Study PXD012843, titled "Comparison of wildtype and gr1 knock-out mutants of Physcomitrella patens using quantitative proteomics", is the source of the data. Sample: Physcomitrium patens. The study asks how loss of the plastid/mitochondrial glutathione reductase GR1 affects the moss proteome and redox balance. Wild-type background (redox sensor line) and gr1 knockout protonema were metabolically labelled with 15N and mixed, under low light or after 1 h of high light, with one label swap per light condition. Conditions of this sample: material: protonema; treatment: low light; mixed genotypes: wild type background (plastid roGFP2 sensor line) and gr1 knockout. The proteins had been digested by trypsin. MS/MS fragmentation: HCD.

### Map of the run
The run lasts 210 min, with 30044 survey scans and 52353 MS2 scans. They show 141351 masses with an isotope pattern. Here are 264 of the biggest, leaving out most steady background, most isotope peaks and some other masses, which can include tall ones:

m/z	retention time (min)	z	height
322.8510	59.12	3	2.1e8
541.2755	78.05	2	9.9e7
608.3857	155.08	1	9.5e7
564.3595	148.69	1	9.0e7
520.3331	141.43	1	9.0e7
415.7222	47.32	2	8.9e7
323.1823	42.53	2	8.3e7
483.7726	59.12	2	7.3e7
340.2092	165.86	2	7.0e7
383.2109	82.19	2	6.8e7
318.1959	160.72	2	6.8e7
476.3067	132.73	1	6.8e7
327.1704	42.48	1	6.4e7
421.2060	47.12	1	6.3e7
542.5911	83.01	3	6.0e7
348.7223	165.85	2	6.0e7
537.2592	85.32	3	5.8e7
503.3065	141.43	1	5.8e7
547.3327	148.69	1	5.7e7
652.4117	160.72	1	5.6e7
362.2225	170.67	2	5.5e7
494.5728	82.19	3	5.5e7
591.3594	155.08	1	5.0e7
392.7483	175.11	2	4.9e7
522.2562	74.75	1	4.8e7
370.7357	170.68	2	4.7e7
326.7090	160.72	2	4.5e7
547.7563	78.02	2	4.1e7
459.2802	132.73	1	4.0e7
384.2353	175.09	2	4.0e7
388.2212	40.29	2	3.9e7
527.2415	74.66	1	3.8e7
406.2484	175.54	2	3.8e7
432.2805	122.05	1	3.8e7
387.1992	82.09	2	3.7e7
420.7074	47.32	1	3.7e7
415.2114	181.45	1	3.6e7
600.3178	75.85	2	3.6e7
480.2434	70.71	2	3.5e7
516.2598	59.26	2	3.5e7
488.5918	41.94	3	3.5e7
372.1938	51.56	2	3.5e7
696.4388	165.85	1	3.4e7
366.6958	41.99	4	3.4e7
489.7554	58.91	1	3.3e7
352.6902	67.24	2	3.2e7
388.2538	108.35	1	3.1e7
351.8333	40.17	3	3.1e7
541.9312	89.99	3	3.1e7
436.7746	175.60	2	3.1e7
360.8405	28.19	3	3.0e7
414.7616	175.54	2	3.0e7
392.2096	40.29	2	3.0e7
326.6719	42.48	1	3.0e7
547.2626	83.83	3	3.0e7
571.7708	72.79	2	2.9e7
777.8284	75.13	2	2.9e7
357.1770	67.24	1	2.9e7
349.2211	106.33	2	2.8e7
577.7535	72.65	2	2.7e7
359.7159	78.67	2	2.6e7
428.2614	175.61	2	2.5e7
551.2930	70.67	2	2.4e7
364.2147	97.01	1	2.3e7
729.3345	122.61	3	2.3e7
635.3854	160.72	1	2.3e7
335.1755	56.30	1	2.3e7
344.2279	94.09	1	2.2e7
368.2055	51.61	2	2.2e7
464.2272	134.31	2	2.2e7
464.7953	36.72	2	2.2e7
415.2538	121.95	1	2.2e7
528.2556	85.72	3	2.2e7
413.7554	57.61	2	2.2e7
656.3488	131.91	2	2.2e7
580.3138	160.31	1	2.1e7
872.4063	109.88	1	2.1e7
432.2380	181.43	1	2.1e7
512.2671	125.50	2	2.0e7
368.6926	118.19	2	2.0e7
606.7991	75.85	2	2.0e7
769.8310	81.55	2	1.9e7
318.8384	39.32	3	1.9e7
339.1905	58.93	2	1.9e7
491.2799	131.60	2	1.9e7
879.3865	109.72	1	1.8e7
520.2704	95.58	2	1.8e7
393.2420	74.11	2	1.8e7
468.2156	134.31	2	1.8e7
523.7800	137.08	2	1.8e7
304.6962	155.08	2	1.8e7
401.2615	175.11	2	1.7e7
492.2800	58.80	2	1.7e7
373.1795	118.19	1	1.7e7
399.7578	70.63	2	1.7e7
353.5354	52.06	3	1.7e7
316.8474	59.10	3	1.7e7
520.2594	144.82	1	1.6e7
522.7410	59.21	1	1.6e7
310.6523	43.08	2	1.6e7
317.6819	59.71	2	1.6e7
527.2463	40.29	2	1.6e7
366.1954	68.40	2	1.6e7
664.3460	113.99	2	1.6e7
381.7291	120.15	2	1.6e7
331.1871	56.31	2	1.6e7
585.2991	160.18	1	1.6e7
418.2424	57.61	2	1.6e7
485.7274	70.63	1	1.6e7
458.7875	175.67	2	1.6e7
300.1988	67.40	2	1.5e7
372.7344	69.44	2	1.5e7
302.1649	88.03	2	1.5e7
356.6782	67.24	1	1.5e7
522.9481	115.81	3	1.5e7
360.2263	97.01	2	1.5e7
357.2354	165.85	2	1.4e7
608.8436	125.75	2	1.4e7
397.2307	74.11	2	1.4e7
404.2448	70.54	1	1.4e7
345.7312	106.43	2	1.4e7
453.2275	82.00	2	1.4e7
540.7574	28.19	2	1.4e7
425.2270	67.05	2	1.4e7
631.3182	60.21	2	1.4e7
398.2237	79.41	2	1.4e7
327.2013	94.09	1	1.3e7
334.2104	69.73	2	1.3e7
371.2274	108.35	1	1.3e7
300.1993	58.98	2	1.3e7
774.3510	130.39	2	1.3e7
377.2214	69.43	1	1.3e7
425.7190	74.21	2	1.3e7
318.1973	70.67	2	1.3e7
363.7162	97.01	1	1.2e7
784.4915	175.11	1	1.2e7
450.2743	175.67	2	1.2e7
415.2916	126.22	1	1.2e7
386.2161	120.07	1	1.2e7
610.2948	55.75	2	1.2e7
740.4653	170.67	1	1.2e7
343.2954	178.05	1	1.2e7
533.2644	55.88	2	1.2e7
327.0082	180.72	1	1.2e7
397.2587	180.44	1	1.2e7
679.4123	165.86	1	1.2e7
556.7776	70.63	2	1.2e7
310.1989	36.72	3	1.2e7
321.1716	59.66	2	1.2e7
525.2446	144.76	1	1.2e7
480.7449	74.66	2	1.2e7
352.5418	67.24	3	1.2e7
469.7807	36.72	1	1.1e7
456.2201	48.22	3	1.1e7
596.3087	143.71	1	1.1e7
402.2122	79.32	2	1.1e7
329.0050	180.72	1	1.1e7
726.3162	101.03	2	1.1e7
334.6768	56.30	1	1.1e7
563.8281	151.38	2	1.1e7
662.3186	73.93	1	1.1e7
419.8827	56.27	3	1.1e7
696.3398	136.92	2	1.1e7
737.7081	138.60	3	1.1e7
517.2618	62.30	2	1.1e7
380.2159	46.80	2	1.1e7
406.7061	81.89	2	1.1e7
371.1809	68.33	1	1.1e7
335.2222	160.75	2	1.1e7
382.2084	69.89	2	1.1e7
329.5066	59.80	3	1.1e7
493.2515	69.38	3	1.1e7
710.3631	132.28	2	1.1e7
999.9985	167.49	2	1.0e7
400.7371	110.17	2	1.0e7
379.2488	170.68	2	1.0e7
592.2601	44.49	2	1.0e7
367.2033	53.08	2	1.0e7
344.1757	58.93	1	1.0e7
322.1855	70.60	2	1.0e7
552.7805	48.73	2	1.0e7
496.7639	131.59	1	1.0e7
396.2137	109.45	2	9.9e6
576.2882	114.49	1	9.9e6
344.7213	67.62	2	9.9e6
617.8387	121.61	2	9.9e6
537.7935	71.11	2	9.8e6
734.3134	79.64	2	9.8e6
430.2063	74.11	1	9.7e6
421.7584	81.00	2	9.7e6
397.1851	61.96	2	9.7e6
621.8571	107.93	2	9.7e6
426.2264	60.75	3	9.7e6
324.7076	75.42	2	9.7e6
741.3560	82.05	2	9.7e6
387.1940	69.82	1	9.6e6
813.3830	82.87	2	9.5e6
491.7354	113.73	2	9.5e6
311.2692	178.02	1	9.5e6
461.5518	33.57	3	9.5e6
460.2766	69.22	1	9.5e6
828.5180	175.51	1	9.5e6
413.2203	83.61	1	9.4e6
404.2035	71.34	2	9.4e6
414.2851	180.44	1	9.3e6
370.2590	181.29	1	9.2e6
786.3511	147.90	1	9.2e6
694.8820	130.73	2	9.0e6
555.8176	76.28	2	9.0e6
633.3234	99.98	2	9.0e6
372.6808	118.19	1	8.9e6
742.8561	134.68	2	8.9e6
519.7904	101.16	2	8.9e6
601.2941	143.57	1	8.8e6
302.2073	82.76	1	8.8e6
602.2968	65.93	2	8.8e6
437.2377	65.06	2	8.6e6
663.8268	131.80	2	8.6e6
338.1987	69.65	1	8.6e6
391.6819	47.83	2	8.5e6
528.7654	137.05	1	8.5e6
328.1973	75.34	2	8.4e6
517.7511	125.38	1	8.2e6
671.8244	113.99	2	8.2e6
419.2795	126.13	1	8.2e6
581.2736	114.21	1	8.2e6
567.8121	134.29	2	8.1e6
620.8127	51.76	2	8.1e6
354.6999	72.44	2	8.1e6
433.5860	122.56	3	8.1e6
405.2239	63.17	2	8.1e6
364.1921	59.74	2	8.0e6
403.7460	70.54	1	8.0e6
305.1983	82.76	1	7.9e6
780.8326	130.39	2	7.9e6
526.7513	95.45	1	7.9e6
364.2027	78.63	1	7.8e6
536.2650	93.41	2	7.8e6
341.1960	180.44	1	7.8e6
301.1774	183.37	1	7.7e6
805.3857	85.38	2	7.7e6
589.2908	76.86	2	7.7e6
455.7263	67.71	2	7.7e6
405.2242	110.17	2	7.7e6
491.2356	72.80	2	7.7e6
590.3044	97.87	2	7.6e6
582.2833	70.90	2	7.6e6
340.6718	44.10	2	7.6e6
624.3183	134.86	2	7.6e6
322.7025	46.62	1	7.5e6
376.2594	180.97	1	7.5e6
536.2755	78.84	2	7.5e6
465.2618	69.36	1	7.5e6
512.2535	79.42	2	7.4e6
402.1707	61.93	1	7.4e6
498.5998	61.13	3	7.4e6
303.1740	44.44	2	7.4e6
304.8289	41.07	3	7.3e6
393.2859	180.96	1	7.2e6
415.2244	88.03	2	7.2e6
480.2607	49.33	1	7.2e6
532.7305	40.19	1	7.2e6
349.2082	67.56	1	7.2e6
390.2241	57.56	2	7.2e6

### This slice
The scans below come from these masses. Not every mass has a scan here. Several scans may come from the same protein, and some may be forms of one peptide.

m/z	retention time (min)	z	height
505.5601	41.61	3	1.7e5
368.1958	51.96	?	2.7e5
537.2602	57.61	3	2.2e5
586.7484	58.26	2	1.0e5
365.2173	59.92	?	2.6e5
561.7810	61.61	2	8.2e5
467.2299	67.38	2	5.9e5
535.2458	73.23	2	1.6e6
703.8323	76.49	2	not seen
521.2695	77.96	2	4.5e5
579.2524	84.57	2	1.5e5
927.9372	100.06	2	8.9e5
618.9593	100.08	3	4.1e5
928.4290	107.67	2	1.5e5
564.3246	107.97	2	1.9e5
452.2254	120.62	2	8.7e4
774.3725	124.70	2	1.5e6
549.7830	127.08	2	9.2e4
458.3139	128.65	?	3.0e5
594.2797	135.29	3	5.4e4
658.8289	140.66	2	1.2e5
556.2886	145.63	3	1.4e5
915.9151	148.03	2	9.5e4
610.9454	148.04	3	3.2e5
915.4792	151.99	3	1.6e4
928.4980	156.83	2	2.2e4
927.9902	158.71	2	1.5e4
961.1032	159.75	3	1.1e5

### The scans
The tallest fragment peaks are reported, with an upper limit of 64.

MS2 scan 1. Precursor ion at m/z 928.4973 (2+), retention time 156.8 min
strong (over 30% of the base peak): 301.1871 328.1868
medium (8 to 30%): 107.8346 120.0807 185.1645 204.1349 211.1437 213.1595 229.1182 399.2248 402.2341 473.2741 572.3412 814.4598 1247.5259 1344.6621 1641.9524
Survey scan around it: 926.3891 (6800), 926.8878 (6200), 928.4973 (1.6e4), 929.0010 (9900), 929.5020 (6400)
Interpreted peaks: 204.1349 y(2), 301.1871 y(3), 402.2341 y(4), 473.2741 y(5), 572.3412 y(6), 814.4598 y(8), 213.1595 b(2), 328.1868 b(3), 399.2248 y(8)-NH3²⁺, 185.1645 a(2), 229.1182 DL internal
First choice: LVDLAC[+57.0215]EQLELVATPGK, very high
From: a variant or close relative of Alpha-MPP (LOC112280315, A9SG19)

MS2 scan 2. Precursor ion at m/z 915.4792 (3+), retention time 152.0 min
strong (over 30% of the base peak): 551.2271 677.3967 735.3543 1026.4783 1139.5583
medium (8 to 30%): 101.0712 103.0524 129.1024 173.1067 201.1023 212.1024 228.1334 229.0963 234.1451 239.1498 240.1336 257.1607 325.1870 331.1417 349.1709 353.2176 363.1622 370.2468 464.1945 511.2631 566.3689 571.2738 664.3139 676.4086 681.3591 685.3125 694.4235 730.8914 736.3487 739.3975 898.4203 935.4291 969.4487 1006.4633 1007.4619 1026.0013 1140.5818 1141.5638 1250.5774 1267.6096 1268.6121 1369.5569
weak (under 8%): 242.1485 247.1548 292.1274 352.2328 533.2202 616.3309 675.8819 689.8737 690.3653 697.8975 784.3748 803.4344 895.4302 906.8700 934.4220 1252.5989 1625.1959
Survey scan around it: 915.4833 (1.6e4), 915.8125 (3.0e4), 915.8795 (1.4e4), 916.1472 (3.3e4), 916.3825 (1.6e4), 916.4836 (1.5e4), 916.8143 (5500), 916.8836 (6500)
Interpreted peaks: 234.1451 y(2), 349.1709 y(3), 464.1945 y(4), 551.2271 y(5), 664.3139 y(6), 735.3543 y(7), 898.4203 y(8), 969.4487 y(9), 1026.4783 y(10), 1139.5583 y(11), 1267.6096 y(12), 1026.0013 y(20)²⁺, 257.1607 b(2), 370.2468 b(3), 694.4235 b(6), 689.8737 b(13)²⁺, 739.3975 b(14)²⁺, 803.4344 b(15)²⁺, 129.1024 y(1)-H2O, 533.2202 y(5)-H2O, 1250.5774 y(12)-NH3, 239.1498 b(2)-H2O, 240.1336 b(2)-NH3, 352.2328 b(3)-H2O, 353.2176 b(3)-NH3, 676.4086 b(6)-H2O, 677.3967 b(6)-NH3, 681.3591 b(13)-NH3²⁺, 730.8914 b(14)-NH3²⁺, 101.0712 a(1), 212.1024 PN internal, 228.1334 NL internal, 242.1485 QL internal, 292.1274 GAY internal, 325.1870 LPN internal, 571.2738 PGTSID internal, 1268.6121 y(12) isotope
First choice: QKLPNLPGTSIDNVQLGAYAISDDSK, very high
From: transketolase (LOC112287251, A0A2K1JYG0)

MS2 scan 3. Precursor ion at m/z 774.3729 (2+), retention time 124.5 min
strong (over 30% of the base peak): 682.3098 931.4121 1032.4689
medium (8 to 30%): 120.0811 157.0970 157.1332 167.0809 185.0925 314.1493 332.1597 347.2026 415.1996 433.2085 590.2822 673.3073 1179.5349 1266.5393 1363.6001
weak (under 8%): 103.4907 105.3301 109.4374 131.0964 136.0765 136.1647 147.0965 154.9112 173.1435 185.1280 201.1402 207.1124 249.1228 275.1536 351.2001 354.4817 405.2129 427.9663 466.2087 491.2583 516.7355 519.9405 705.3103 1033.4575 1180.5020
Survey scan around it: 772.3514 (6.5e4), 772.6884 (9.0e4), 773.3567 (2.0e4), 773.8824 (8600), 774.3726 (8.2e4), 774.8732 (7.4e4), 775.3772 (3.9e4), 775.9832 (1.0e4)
Interpreted peaks: 347.2026 y(3), 590.2822 y(6), 705.3103 y(7), 931.4121 y(9), 466.2087 y(9)²⁺, 1032.4689 y(10), 516.7355 y(10)²⁺, 1179.5349 y(11), 1266.5393 y(12), 1363.6001 y(13), 682.3098 y(13)²⁺, 185.1280 b(2), 673.3073 y(13)-H2O²⁺, 351.2001 b(4)-H2O, 157.1332 a(2), 157.0970 PS-CO internal, 167.0809 PS-H2O internal, 185.0925 PS internal, 249.1228 FT internal, 314.1493 PSF-H2O internal, 332.1597 PSF internal, 433.2085 PSFT internal, 120.0811 Imm-F
First choice: ALPSFTPEDAGDATR, very high
From: transketolase (LOC112287251, A0A2K1JYG0)

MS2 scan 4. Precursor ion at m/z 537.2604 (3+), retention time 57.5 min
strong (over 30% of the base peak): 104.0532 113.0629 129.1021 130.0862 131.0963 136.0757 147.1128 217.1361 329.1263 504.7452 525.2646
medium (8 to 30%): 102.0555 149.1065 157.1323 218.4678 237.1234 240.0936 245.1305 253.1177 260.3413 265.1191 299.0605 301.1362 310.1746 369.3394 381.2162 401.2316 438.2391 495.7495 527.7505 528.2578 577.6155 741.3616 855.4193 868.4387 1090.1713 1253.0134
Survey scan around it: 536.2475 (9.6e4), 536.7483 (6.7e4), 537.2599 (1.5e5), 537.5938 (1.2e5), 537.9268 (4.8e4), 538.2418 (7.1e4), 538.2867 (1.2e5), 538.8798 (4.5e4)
Interpreted peaks: 147.1128 y(1), 310.1746 y(2), 381.2162 y(3), 438.2391 y(4), 525.2646 y(5), 245.1305 b(2), 401.2316 b(3), 741.3616 b(7), 855.4193 b(8), 129.1021 y(1)-H2O, 130.0862 y(1)-NH3, 217.1361 a(2), 102.0555 Imm-E, 104.0532 Imm-M, 136.0757 Imm-Y
First choice: MLRPADGNETSGAYK, very high
From: transketolase (LOC112287251, A0A2K1JYG0)

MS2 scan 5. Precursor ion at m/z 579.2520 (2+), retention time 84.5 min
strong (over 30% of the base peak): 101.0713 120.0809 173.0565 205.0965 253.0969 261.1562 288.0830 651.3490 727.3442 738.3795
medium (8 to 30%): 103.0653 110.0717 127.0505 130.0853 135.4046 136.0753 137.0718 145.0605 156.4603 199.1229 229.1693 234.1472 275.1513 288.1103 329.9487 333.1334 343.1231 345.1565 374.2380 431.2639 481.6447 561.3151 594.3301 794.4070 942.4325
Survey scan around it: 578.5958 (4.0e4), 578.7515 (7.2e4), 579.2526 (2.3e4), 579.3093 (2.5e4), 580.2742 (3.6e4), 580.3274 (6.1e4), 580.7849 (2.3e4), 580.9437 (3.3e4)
Interpreted peaks: 261.1562 y(3), 374.2380 y(4), 431.2639 y(5), 594.3301 y(6), 651.3490 y(7), 738.3795 y(8), 173.0565 b(2), 288.0830 b(3), 130.0853 y(1)-NH3, 145.0605 a(2), 136.0753 Imm-Y
First choice: GDDMSGYGLGGK picked at isotope +1, very high
From: LHC-related protein (LOC112288898, A0A7I4A6J8)

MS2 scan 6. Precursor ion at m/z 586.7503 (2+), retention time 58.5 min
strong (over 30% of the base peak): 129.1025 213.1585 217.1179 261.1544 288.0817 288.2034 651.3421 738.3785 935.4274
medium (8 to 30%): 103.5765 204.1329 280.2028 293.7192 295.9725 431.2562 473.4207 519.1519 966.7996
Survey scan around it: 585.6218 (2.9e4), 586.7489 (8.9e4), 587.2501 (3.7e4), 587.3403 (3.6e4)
Interpreted peaks: 204.1329 y(2), 261.1544 y(3), 431.2562 y(5), 651.3421 y(7), 738.3785 y(8), 288.0817 b(3), 129.1025 y(1)-H2O
First choice: GDDM[+15.9949]SGYGLGGK, very high
From: LHC-related protein (LOC112288898, A0A7I4A6J8)

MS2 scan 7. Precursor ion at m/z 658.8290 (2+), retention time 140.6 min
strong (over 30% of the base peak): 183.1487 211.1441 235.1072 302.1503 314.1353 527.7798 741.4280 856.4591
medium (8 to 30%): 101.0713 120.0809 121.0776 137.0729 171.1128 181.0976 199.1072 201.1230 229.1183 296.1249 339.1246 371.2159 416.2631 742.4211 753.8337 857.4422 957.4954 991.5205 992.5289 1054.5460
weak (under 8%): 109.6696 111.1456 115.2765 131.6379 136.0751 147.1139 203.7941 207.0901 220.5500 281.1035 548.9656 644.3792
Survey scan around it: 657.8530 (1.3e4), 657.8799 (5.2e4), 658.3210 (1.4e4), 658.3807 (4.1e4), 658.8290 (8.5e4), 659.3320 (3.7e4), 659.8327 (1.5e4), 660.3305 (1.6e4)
Interpreted peaks: 416.2631 y(3), 644.3792 y(5), 741.4280 y(6), 371.2159 y(6)²⁺, 856.4591 y(7), 957.4954 y(8), 1054.5460 y(9), 527.7798 y(9)²⁺, 235.1072 a(2), 171.1128 PT-CO internal, 181.0976 PT-H2O internal, 199.1072 PT internal, 201.1230 VE-CO internal, 229.1183 VE internal, 296.1249 PTD-H2O internal, 314.1353 PTD internal, 101.0713 Imm-Q, 120.0809 Imm-F
First choice: DFPTDPVEQLR, very high
From: pyruvate, phosphate dikinase (LOC112282274, A0A2K1KKP9)

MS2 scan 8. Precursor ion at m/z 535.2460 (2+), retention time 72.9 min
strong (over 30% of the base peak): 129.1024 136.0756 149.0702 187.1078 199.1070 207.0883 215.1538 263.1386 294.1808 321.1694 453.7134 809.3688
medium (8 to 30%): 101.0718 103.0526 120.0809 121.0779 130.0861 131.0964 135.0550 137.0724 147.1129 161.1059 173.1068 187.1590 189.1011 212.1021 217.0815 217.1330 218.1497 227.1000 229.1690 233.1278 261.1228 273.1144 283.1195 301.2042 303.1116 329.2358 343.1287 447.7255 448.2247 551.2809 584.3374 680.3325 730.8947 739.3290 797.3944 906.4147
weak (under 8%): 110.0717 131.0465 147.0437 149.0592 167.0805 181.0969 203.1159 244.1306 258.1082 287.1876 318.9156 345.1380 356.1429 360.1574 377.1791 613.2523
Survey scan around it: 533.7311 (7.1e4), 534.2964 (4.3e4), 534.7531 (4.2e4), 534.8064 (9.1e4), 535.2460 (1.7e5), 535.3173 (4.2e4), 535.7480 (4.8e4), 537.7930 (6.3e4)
Interpreted peaks: 147.1129 y(1), 294.1808 y(2), 551.2809 y(5), 680.3325 y(6), 809.3688 y(7), 906.4147 y(8), 453.7134 y(8)²⁺, 261.1228 b(2), 129.1024 y(1)-H2O, 130.0861 y(1)-NH3, 233.1278 a(2), 258.1082 EGA internal, 356.1429 PEE internal, 120.0809 Imm-F, 136.0756 Imm-Y
First choice: YPEEGAEFK, very high
From: transketolase (LOC112287251, A0A2K1JYG0)

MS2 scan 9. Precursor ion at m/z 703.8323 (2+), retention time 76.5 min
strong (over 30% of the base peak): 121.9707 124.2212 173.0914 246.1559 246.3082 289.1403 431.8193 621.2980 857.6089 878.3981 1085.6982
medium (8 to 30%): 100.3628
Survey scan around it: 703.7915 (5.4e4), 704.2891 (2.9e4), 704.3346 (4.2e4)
Interpreted peaks: 246.1559 y(2), 621.2980 y(5), 878.3981 y(7), 173.0914 b(2)
First choice: ATEGGLEQPYDAR, high
From: TRUD domain-containing protein (LOC112295584, A0A2K1J0E2)

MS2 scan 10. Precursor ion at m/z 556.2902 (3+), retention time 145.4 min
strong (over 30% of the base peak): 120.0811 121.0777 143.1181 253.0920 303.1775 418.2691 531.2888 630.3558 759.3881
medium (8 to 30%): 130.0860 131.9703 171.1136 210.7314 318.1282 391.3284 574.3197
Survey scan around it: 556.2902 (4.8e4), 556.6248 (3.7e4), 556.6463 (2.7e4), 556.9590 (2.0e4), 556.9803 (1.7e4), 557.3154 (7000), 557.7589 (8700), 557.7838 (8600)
Interpreted peaks: 303.1775 y(2), 531.2888 y(4), 630.3558 y(5), 171.1136 b(2), 143.1181 a(2), 253.0920 HD internal, 120.0811 Imm-F
First choice: GILQHDPFEVLDQR, high
From: pyruvate, phosphate dikinase (LOC112282274, A0A2K1KKP9)

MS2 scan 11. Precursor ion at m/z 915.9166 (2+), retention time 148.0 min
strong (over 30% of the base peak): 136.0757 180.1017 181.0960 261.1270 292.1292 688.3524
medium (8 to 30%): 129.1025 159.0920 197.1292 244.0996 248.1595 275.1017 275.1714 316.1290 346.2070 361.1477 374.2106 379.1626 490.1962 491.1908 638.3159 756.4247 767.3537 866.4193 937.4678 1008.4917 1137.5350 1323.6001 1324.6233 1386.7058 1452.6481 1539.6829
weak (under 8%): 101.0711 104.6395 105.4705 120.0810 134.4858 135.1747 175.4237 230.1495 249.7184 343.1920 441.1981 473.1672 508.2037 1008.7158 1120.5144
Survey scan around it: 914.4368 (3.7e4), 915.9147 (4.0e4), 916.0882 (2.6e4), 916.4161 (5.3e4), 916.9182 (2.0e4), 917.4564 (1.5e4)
Interpreted peaks: 275.1714 y(2), 346.2070 y(3), 638.3159 y(5), 767.3537 y(6), 866.4193 y(7), 937.4678 y(8), 1008.4917 y(9), 1137.5350 y(10), 1323.6001 y(11), 1452.6481 y(12), 1539.6829 y(13), 292.1292 b(2), 379.1626 b(3), 508.2037 b(4), 129.1025 y(1)-H2O, 1120.5144 y(10)-NH3, 275.1017 b(2)-NH3, 361.1477 b(3)-H2O, 490.1962 b(4)-H2O, 316.1290 EW internal, 101.0711 Imm-Q, 136.0757 Imm-Y, 159.0920 Imm-W
First choice: YQSEWEAAVEEYAQK, very high
From: transketolase (LOC112287251, A0A2K1JYG0)

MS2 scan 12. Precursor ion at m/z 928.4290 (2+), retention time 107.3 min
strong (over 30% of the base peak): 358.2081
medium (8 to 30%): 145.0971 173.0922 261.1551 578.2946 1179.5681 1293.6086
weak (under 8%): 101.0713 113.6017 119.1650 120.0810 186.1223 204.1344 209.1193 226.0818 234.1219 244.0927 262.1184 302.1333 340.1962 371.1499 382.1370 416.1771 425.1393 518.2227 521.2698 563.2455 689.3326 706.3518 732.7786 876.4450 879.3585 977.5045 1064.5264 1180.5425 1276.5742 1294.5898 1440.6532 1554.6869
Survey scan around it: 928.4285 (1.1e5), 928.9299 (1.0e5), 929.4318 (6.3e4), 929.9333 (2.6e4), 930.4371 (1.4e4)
Interpreted peaks: 204.1344 y(2), 261.1551 y(3), 358.2081 y(4), 521.2698 y(5), 578.2946 y(6), 706.3518 y(7), 876.4450 y(9), 977.5045 y(10), 1064.5264 y(11), 1179.5681 y(12), 1293.6086 y(13), 173.0922 b(2), 302.1333 b(3), 416.1771 b(4), 563.2455 b(5), 879.3585 b(8), 186.1223 y(2)-H2O, 340.1962 y(4)-H2O, 689.3326 y(7)-NH3, 1276.5742 y(13)-NH3, 145.0971 a(2), 226.0818 EN-H2O internal, 234.1219 NF-CO internal, 244.0927 EN internal, 262.1184 NF internal, 101.0713 Imm-Q, 120.0810 Imm-F
First choice: TAENFNN[+0.9840]STGLQGYPGGK, high
From: Chlorophyll a-b binding protein, chloroplastic (LOC112288524, A0A2K1LAV5)

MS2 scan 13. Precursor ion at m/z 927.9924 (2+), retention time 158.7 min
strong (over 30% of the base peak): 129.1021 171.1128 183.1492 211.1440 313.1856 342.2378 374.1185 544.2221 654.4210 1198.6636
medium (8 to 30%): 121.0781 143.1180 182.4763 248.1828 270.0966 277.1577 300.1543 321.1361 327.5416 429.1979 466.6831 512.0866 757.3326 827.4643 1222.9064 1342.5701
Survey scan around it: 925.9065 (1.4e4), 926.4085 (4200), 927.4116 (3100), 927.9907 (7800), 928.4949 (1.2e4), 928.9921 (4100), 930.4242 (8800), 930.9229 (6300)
Interpreted peaks: 342.2378 y(3), 654.4210 y(6), 1198.6636 y(12), 171.1128 b(2), 300.1543 b(3), 429.1979 b(4), 544.2221 b(5), 143.1180 a(2), 313.1856 PSK internal, 374.1185 EED internal
First choice: AVEEDISATLGDPSKPLL, high
From: pyruvate, phosphate dikinase (LOC112282274, A0A2K1KKP9)

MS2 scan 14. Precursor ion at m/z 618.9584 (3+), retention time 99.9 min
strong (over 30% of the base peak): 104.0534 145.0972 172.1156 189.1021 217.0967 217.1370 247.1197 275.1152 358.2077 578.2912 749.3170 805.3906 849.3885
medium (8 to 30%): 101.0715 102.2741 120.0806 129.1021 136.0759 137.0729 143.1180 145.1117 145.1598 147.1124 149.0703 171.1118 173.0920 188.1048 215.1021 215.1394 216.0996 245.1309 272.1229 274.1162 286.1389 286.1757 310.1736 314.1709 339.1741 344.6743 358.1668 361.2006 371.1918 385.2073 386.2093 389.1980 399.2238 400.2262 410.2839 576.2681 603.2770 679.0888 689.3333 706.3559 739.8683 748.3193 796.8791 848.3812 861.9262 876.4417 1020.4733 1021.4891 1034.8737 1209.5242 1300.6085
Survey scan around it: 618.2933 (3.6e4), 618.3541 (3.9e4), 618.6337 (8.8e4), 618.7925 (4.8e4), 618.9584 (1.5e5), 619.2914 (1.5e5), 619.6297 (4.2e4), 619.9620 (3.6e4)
Compared with scan 12, the neutral mass is about 0.99 Da lighter. Shared peaks include scan 12's b(2), y(4), y(6) and y(7).
Interpreted peaks: 147.1124 y(1), 358.2077 y(4), 578.2912 y(6), 706.3559 y(7), 173.0920 b(2), 129.1021 y(1)-H2O, 145.0972 a(2), 101.0715 Imm-Q, 120.0806 Imm-F, 136.0759 Imm-Y
First choice: TAENFNNSTGLQGYPGGK, high
From: Chlorophyll a-b binding protein, chloroplastic (LOC112288524, A0A2K1LAV5)

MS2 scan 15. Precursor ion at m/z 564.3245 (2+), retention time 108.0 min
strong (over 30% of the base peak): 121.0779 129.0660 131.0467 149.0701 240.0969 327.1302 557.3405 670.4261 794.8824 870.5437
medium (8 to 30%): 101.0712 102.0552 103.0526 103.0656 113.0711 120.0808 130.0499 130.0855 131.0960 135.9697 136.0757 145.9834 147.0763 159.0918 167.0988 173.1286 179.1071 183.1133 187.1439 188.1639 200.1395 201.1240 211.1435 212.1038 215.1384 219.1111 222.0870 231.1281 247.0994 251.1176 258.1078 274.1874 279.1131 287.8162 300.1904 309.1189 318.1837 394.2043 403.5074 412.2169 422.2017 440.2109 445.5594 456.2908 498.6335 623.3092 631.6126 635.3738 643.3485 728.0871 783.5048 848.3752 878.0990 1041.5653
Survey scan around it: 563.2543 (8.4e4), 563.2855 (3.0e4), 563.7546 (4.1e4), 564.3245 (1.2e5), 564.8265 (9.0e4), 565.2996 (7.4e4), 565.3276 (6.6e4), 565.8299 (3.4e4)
Interpreted peaks: 300.1904 y(3), 456.2908 y(4), 557.3405 y(5), 670.4261 y(6), 783.5048 y(7), 870.5437 y(8), 258.1078 b(2), 240.0969 b(2)-H2O, 327.1302 b(3)-H2O, 440.2109 b(4)-H2O, 102.0552 a(1), 101.0712 Imm-Q
First choice: EQSLITRPLA, very high
From: Uncharacterized protein (LOC112292928, A0A2K1JC80)

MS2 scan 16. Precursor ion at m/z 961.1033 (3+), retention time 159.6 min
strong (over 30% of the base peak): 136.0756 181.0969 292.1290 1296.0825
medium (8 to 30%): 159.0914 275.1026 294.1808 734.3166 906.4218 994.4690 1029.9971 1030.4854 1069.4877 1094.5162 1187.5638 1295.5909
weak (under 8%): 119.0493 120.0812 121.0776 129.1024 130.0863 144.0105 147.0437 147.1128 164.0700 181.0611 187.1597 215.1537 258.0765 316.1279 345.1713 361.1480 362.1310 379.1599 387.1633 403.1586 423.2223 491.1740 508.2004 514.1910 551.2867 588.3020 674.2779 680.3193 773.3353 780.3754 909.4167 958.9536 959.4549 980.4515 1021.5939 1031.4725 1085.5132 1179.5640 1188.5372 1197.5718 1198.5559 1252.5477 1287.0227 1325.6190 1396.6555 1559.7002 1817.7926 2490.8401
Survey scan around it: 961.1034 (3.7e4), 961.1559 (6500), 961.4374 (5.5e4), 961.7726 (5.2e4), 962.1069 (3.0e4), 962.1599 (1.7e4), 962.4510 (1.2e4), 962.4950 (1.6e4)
Relative to scan 11, the neutral mass is about 1050.47 Da heavier. Shared peaks include scan 11's b(2), b(3) and b(4). Moved by the same mass: that scan's y(2) to 1325.6190 (y(11) here), y(3) to 1396.6555 (y(12) here), y(6) to 1817.7926 (y(15) here).
Interpreted peaks: 147.1128 y(1), 294.1808 y(2), 423.2223 y(3), 551.2867 y(5), 680.3193 y(6), 906.4218 y(8), 1069.4877 y(9), 1197.5718 y(10), 1325.6190 y(11), 1396.6555 y(12), 780.3754 y(13)²⁺, 1817.7926 y(15), 909.4167 y(15)²⁺, 958.9536 y(16)²⁺, 994.4690 y(17)²⁺, 1029.9971 y(18)²⁺, 1094.5162 y(19)²⁺, 1187.5638 y(20)²⁺, 1295.5909 y(22)²⁺, 292.1290 b(2), 379.1599 b(3), 508.2004 b(4), 129.1024 y(1)-H2O, 130.0863 y(1)-NH3, 1179.5640 y(10)-H2O, 1085.5132 y(19)-H2O²⁺, 275.1026 b(2)-NH3, 361.1480 b(3)-H2O, 362.1310 b(3)-NH3, 491.1740 b(4)-NH3, 316.1279 EW internal, 387.1633 WEA internal, 403.1586 SEW internal, 120.0812 Imm-F, 136.0756 Imm-Y, 159.0914 Imm-W, 959.4549 y(16)²⁺ isotope, 1296.0825 y(22)²⁺ isotope
First choice: YQSEWEAAVEEYAQKYPEEGAEFK, very high
From: transketolase (LOC112287251, A0A2K1JYG0)

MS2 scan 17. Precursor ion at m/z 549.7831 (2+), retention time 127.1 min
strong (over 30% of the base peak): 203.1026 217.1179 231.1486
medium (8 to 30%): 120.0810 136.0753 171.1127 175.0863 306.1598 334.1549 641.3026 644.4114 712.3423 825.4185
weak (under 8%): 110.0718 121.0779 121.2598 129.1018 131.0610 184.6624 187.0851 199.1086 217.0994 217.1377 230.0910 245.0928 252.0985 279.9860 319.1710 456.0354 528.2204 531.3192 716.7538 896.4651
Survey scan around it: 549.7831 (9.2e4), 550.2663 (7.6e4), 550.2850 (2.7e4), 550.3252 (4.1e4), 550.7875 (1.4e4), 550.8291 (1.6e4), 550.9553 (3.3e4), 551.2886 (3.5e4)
Interpreted peaks: 203.1026 y(2), 528.2204 b(5), 641.3026 b(6), 712.3423 b(7), 825.4185 b(8), 896.4651 b(9), 110.0718 Imm-H, 120.0810 Imm-F
First choice: HFGDAIALAPS, very high
From: STI1 domain-containing protein (LOC112288661, A0A2K1JVG5)

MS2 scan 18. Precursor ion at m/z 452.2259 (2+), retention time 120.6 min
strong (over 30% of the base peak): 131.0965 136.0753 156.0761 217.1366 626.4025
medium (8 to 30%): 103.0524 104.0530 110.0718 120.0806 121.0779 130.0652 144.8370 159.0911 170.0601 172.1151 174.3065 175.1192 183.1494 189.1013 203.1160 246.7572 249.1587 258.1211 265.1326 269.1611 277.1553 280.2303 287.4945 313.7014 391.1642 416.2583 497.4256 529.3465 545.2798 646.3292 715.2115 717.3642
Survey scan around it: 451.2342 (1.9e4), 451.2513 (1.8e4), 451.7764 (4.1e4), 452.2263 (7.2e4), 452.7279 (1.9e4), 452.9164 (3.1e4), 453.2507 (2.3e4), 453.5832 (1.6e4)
Interpreted peaks: 175.1192 y(1), 545.2798 y(4), 646.3292 y(5), 717.3642 y(6), 258.1211 b(2), 159.0911 Imm-W
First choice: WATPWSR, very high
From: Chlorophyll a-b binding protein, chloroplastic (LOC112288524, A0A2K1LAV5)

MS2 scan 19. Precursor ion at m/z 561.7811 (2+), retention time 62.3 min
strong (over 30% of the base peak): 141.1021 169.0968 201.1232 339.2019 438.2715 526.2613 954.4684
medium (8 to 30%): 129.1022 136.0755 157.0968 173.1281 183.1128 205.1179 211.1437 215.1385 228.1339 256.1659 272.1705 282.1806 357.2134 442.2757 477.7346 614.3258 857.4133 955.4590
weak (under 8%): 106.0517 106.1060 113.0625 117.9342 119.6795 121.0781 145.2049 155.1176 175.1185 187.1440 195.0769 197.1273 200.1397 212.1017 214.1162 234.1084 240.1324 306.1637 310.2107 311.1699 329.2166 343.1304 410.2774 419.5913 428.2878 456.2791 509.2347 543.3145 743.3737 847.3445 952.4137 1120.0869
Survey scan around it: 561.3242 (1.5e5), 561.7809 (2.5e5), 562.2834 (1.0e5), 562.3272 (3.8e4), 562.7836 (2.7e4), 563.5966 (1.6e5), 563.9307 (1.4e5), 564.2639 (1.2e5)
Interpreted peaks: 175.1185 y(1), 272.1705 y(2), 442.2757 y(4), 614.3258 y(6), 743.3737 y(7), 857.4133 y(8), 954.4684 y(9), 477.7346 y(9)²⁺, 526.2613 y(10)²⁺, 169.0968 b(2), 509.2347 b(5), 141.1021 a(2), 211.1437 LP internal, 212.1017 PN internal
First choice: APPNEGDGLPR, very high
From: LHC-related protein (LOC112288898, A0A7I4A6J8)

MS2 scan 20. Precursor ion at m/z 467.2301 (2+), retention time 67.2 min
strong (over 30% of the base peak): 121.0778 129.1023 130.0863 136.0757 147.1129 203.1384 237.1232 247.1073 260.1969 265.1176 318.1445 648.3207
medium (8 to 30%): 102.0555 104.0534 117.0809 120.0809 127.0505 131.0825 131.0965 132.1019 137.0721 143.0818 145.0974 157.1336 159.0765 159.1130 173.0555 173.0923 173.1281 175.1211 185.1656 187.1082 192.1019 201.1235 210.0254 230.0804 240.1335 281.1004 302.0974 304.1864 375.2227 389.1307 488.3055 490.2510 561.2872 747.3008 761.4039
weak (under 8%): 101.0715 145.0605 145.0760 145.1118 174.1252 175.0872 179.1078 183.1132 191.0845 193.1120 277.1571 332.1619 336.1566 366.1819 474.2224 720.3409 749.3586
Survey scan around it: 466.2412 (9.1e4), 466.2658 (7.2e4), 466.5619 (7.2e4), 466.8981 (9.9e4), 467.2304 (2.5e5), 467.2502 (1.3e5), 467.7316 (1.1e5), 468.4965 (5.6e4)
Interpreted peaks: 147.1129 y(1), 260.1969 y(2), 375.2227 y(3), 490.2510 y(4), 561.2872 y(5), 648.3207 y(6), 761.4039 y(7), 173.0555 b(2), 129.1023 y(1)-H2O, 130.0863 y(1)-NH3, 145.0605 a(2), 302.0974 ADD internal, 389.1307 SADD internal
First choice: GDISADDLK, very high
From: STI1 domain-containing protein (LOC112288661, A0A2K1JVG5)

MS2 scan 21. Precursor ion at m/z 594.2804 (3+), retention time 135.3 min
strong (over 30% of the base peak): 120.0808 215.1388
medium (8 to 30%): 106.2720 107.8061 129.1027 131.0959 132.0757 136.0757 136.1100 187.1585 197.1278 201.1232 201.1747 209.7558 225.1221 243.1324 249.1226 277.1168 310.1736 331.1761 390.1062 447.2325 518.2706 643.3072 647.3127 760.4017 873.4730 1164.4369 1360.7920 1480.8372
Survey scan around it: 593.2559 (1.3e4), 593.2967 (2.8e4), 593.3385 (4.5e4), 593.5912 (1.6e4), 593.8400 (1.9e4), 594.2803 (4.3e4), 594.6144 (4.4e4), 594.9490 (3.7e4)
Interpreted peaks: 310.1736 y(2), 447.2325 y(3), 518.2706 y(4), 647.3127 y(5), 760.4017 y(6), 873.4730 y(7), 243.1324 b(2), 129.1027 y(1)-H2O, 225.1221 b(2)-H2O, 215.1388 a(2), 249.1226 FE-CO internal, 277.1168 FE internal, 390.1062 NC[+57.0215]D internal, 120.0808 Imm-F, 136.0757 Imm-Y
First choice: ELFENC[+57.0215]DILEAHYK, very high
From: pyruvate, phosphate dikinase (LOC112282274, A0A2K1KKP9)

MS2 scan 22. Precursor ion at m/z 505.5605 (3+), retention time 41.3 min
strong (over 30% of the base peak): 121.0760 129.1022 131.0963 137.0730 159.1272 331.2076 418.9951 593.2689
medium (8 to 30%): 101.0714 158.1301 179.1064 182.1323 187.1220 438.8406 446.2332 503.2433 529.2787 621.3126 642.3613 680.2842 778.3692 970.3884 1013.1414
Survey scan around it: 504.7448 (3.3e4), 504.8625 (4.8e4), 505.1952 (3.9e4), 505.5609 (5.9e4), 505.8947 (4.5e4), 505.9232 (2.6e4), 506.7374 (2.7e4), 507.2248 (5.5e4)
Interpreted peaks: 331.2076 y(3), 446.2332 y(4), 593.2689 y(5), 680.2842 b(6), 642.3613 y(6)-CH4SO, 101.0714 Imm-Q
First choice: HNEGNQELM[+15.9949]DGVR, high
From: STI1 domain-containing protein (LOC112288661, A0A2K1JVG5)

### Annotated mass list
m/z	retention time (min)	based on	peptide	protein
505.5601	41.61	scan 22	HNEGNQELM[+15.9949]DGVR	STI1 domain-containing protein (A0A2K1JVG5)
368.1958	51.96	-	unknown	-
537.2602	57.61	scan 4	MLRPADGNETSGAYK	transketolase (A0A2K1JYG0)
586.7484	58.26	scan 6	GDDM[+15.9949]SGYGLGGK	LHC-related protein (A0A7I4A6J8)
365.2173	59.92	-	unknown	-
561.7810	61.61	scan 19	APPNEGDGLPR	LHC-related protein (A0A7I4A6J8)
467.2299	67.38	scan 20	GDISADDLK	STI1 domain-containing protein (A0A2K1JVG5)
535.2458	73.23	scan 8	YPEEGAEFK	transketolase (A0A2K1JYG0)
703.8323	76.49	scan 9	ATEGGLEQPYDAR	TRUD domain-containing protein (A0A2K1J0E2)
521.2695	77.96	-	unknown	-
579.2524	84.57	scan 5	GDDMSGYGLGGK picked at isotope +1	LHC-related protein (A0A7I4A6J8)
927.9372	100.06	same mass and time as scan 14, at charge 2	TAENFNNSTGLQGYPGGK	Chlorophyll a-b binding protein, chloroplastic (A0A2K1LAV5)
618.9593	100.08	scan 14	TAENFNNSTGLQGYPGGK	Chlorophyll a-b binding protein, chloroplastic (A0A2K1LAV5)
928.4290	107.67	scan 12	TAENFNN[+0.9840]STGLQGYPGGK	Chlorophyll a-b binding protein, chloroplastic (A0A2K1LAV5)
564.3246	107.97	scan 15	EQSLITRPLA	Uncharacterized protein (A0A2K1JC80)
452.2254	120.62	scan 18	WATPWSR	Chlorophyll a-b binding protein, chloroplastic (A0A2K1LAV5)
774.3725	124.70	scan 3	ALPSFTPEDAGDATR	transketolase (A0A2K1JYG0)
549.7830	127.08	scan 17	HFGDAIALAPS	STI1 domain-containing protein (A0A2K1JVG5)
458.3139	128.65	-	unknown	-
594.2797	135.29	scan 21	ELFENC[+57.0215]DILEAHYK	pyruvate, phosphate dikinase (A0A2K1KKP9)
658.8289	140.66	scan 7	DFPTDPVEQLR	pyruvate, phosphate dikinase (A0A2K1KKP9)
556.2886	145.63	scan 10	GILQHDPFEVLDQR	pyruvate, phosphate dikinase (A0A2K1KKP9)
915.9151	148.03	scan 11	YQSEWEAAVEEYAQK	transketolase (A0A2K1JYG0)
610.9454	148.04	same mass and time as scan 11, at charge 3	YQSEWEAAVEEYAQK	transketolase (A0A2K1JYG0)
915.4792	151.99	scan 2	QKLPNLPGTSIDNVQLGAYAISDDSK	transketolase (A0A2K1JYG0)
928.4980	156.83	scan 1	LVDLAC[+57.0215]EQLELVATPGK	a variant or close relative of Alpha-MPP (A9SG19)
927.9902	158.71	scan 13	AVEEDISATLGDPSKPLL	pyruvate, phosphate dikinase (A0A2K1KKP9)
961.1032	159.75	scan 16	YQSEWEAAVEEYAQKYPEEGAEFK	transketolase (A0A2K1JYG0)

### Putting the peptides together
- Scans 2, 3, 4, 8, 11 and 16: 6 peptides of transketolase (LOC112287251, A0A2K1JYG0). These scans cover residues 389-412, 426-440, 574-588 and 605-630 of its 748 residues.
- Scans 5, 6 and 19: 2 peptides of LHC-related protein (LOC112288898, A0A7I4A6J8). These scans cover residues 86-97 and 176-186 of its 232 residues.
- Scans 7, 10, 13 and 21: 4 peptides of pyruvate, phosphate dikinase (LOC112282274, A0A2K1KKP9). These scans cover residues 170-187, 292-302, 401-414 and 892-905 of its 972 residues.
- Scans 12, 14 and 18: 2 peptides of Chlorophyll a-b binding protein, chloroplastic (LOC112288524, A0A2K1LAV5). These scans cover residues 180-204 of its 264 residues.
- Scans 17, 20 and 22: 3 peptides of STI1 domain-containing protein (LOC112288661, A0A2K1JVG5). These scans cover residues 24-34, 506-518 and 530-538 of its 598 residues.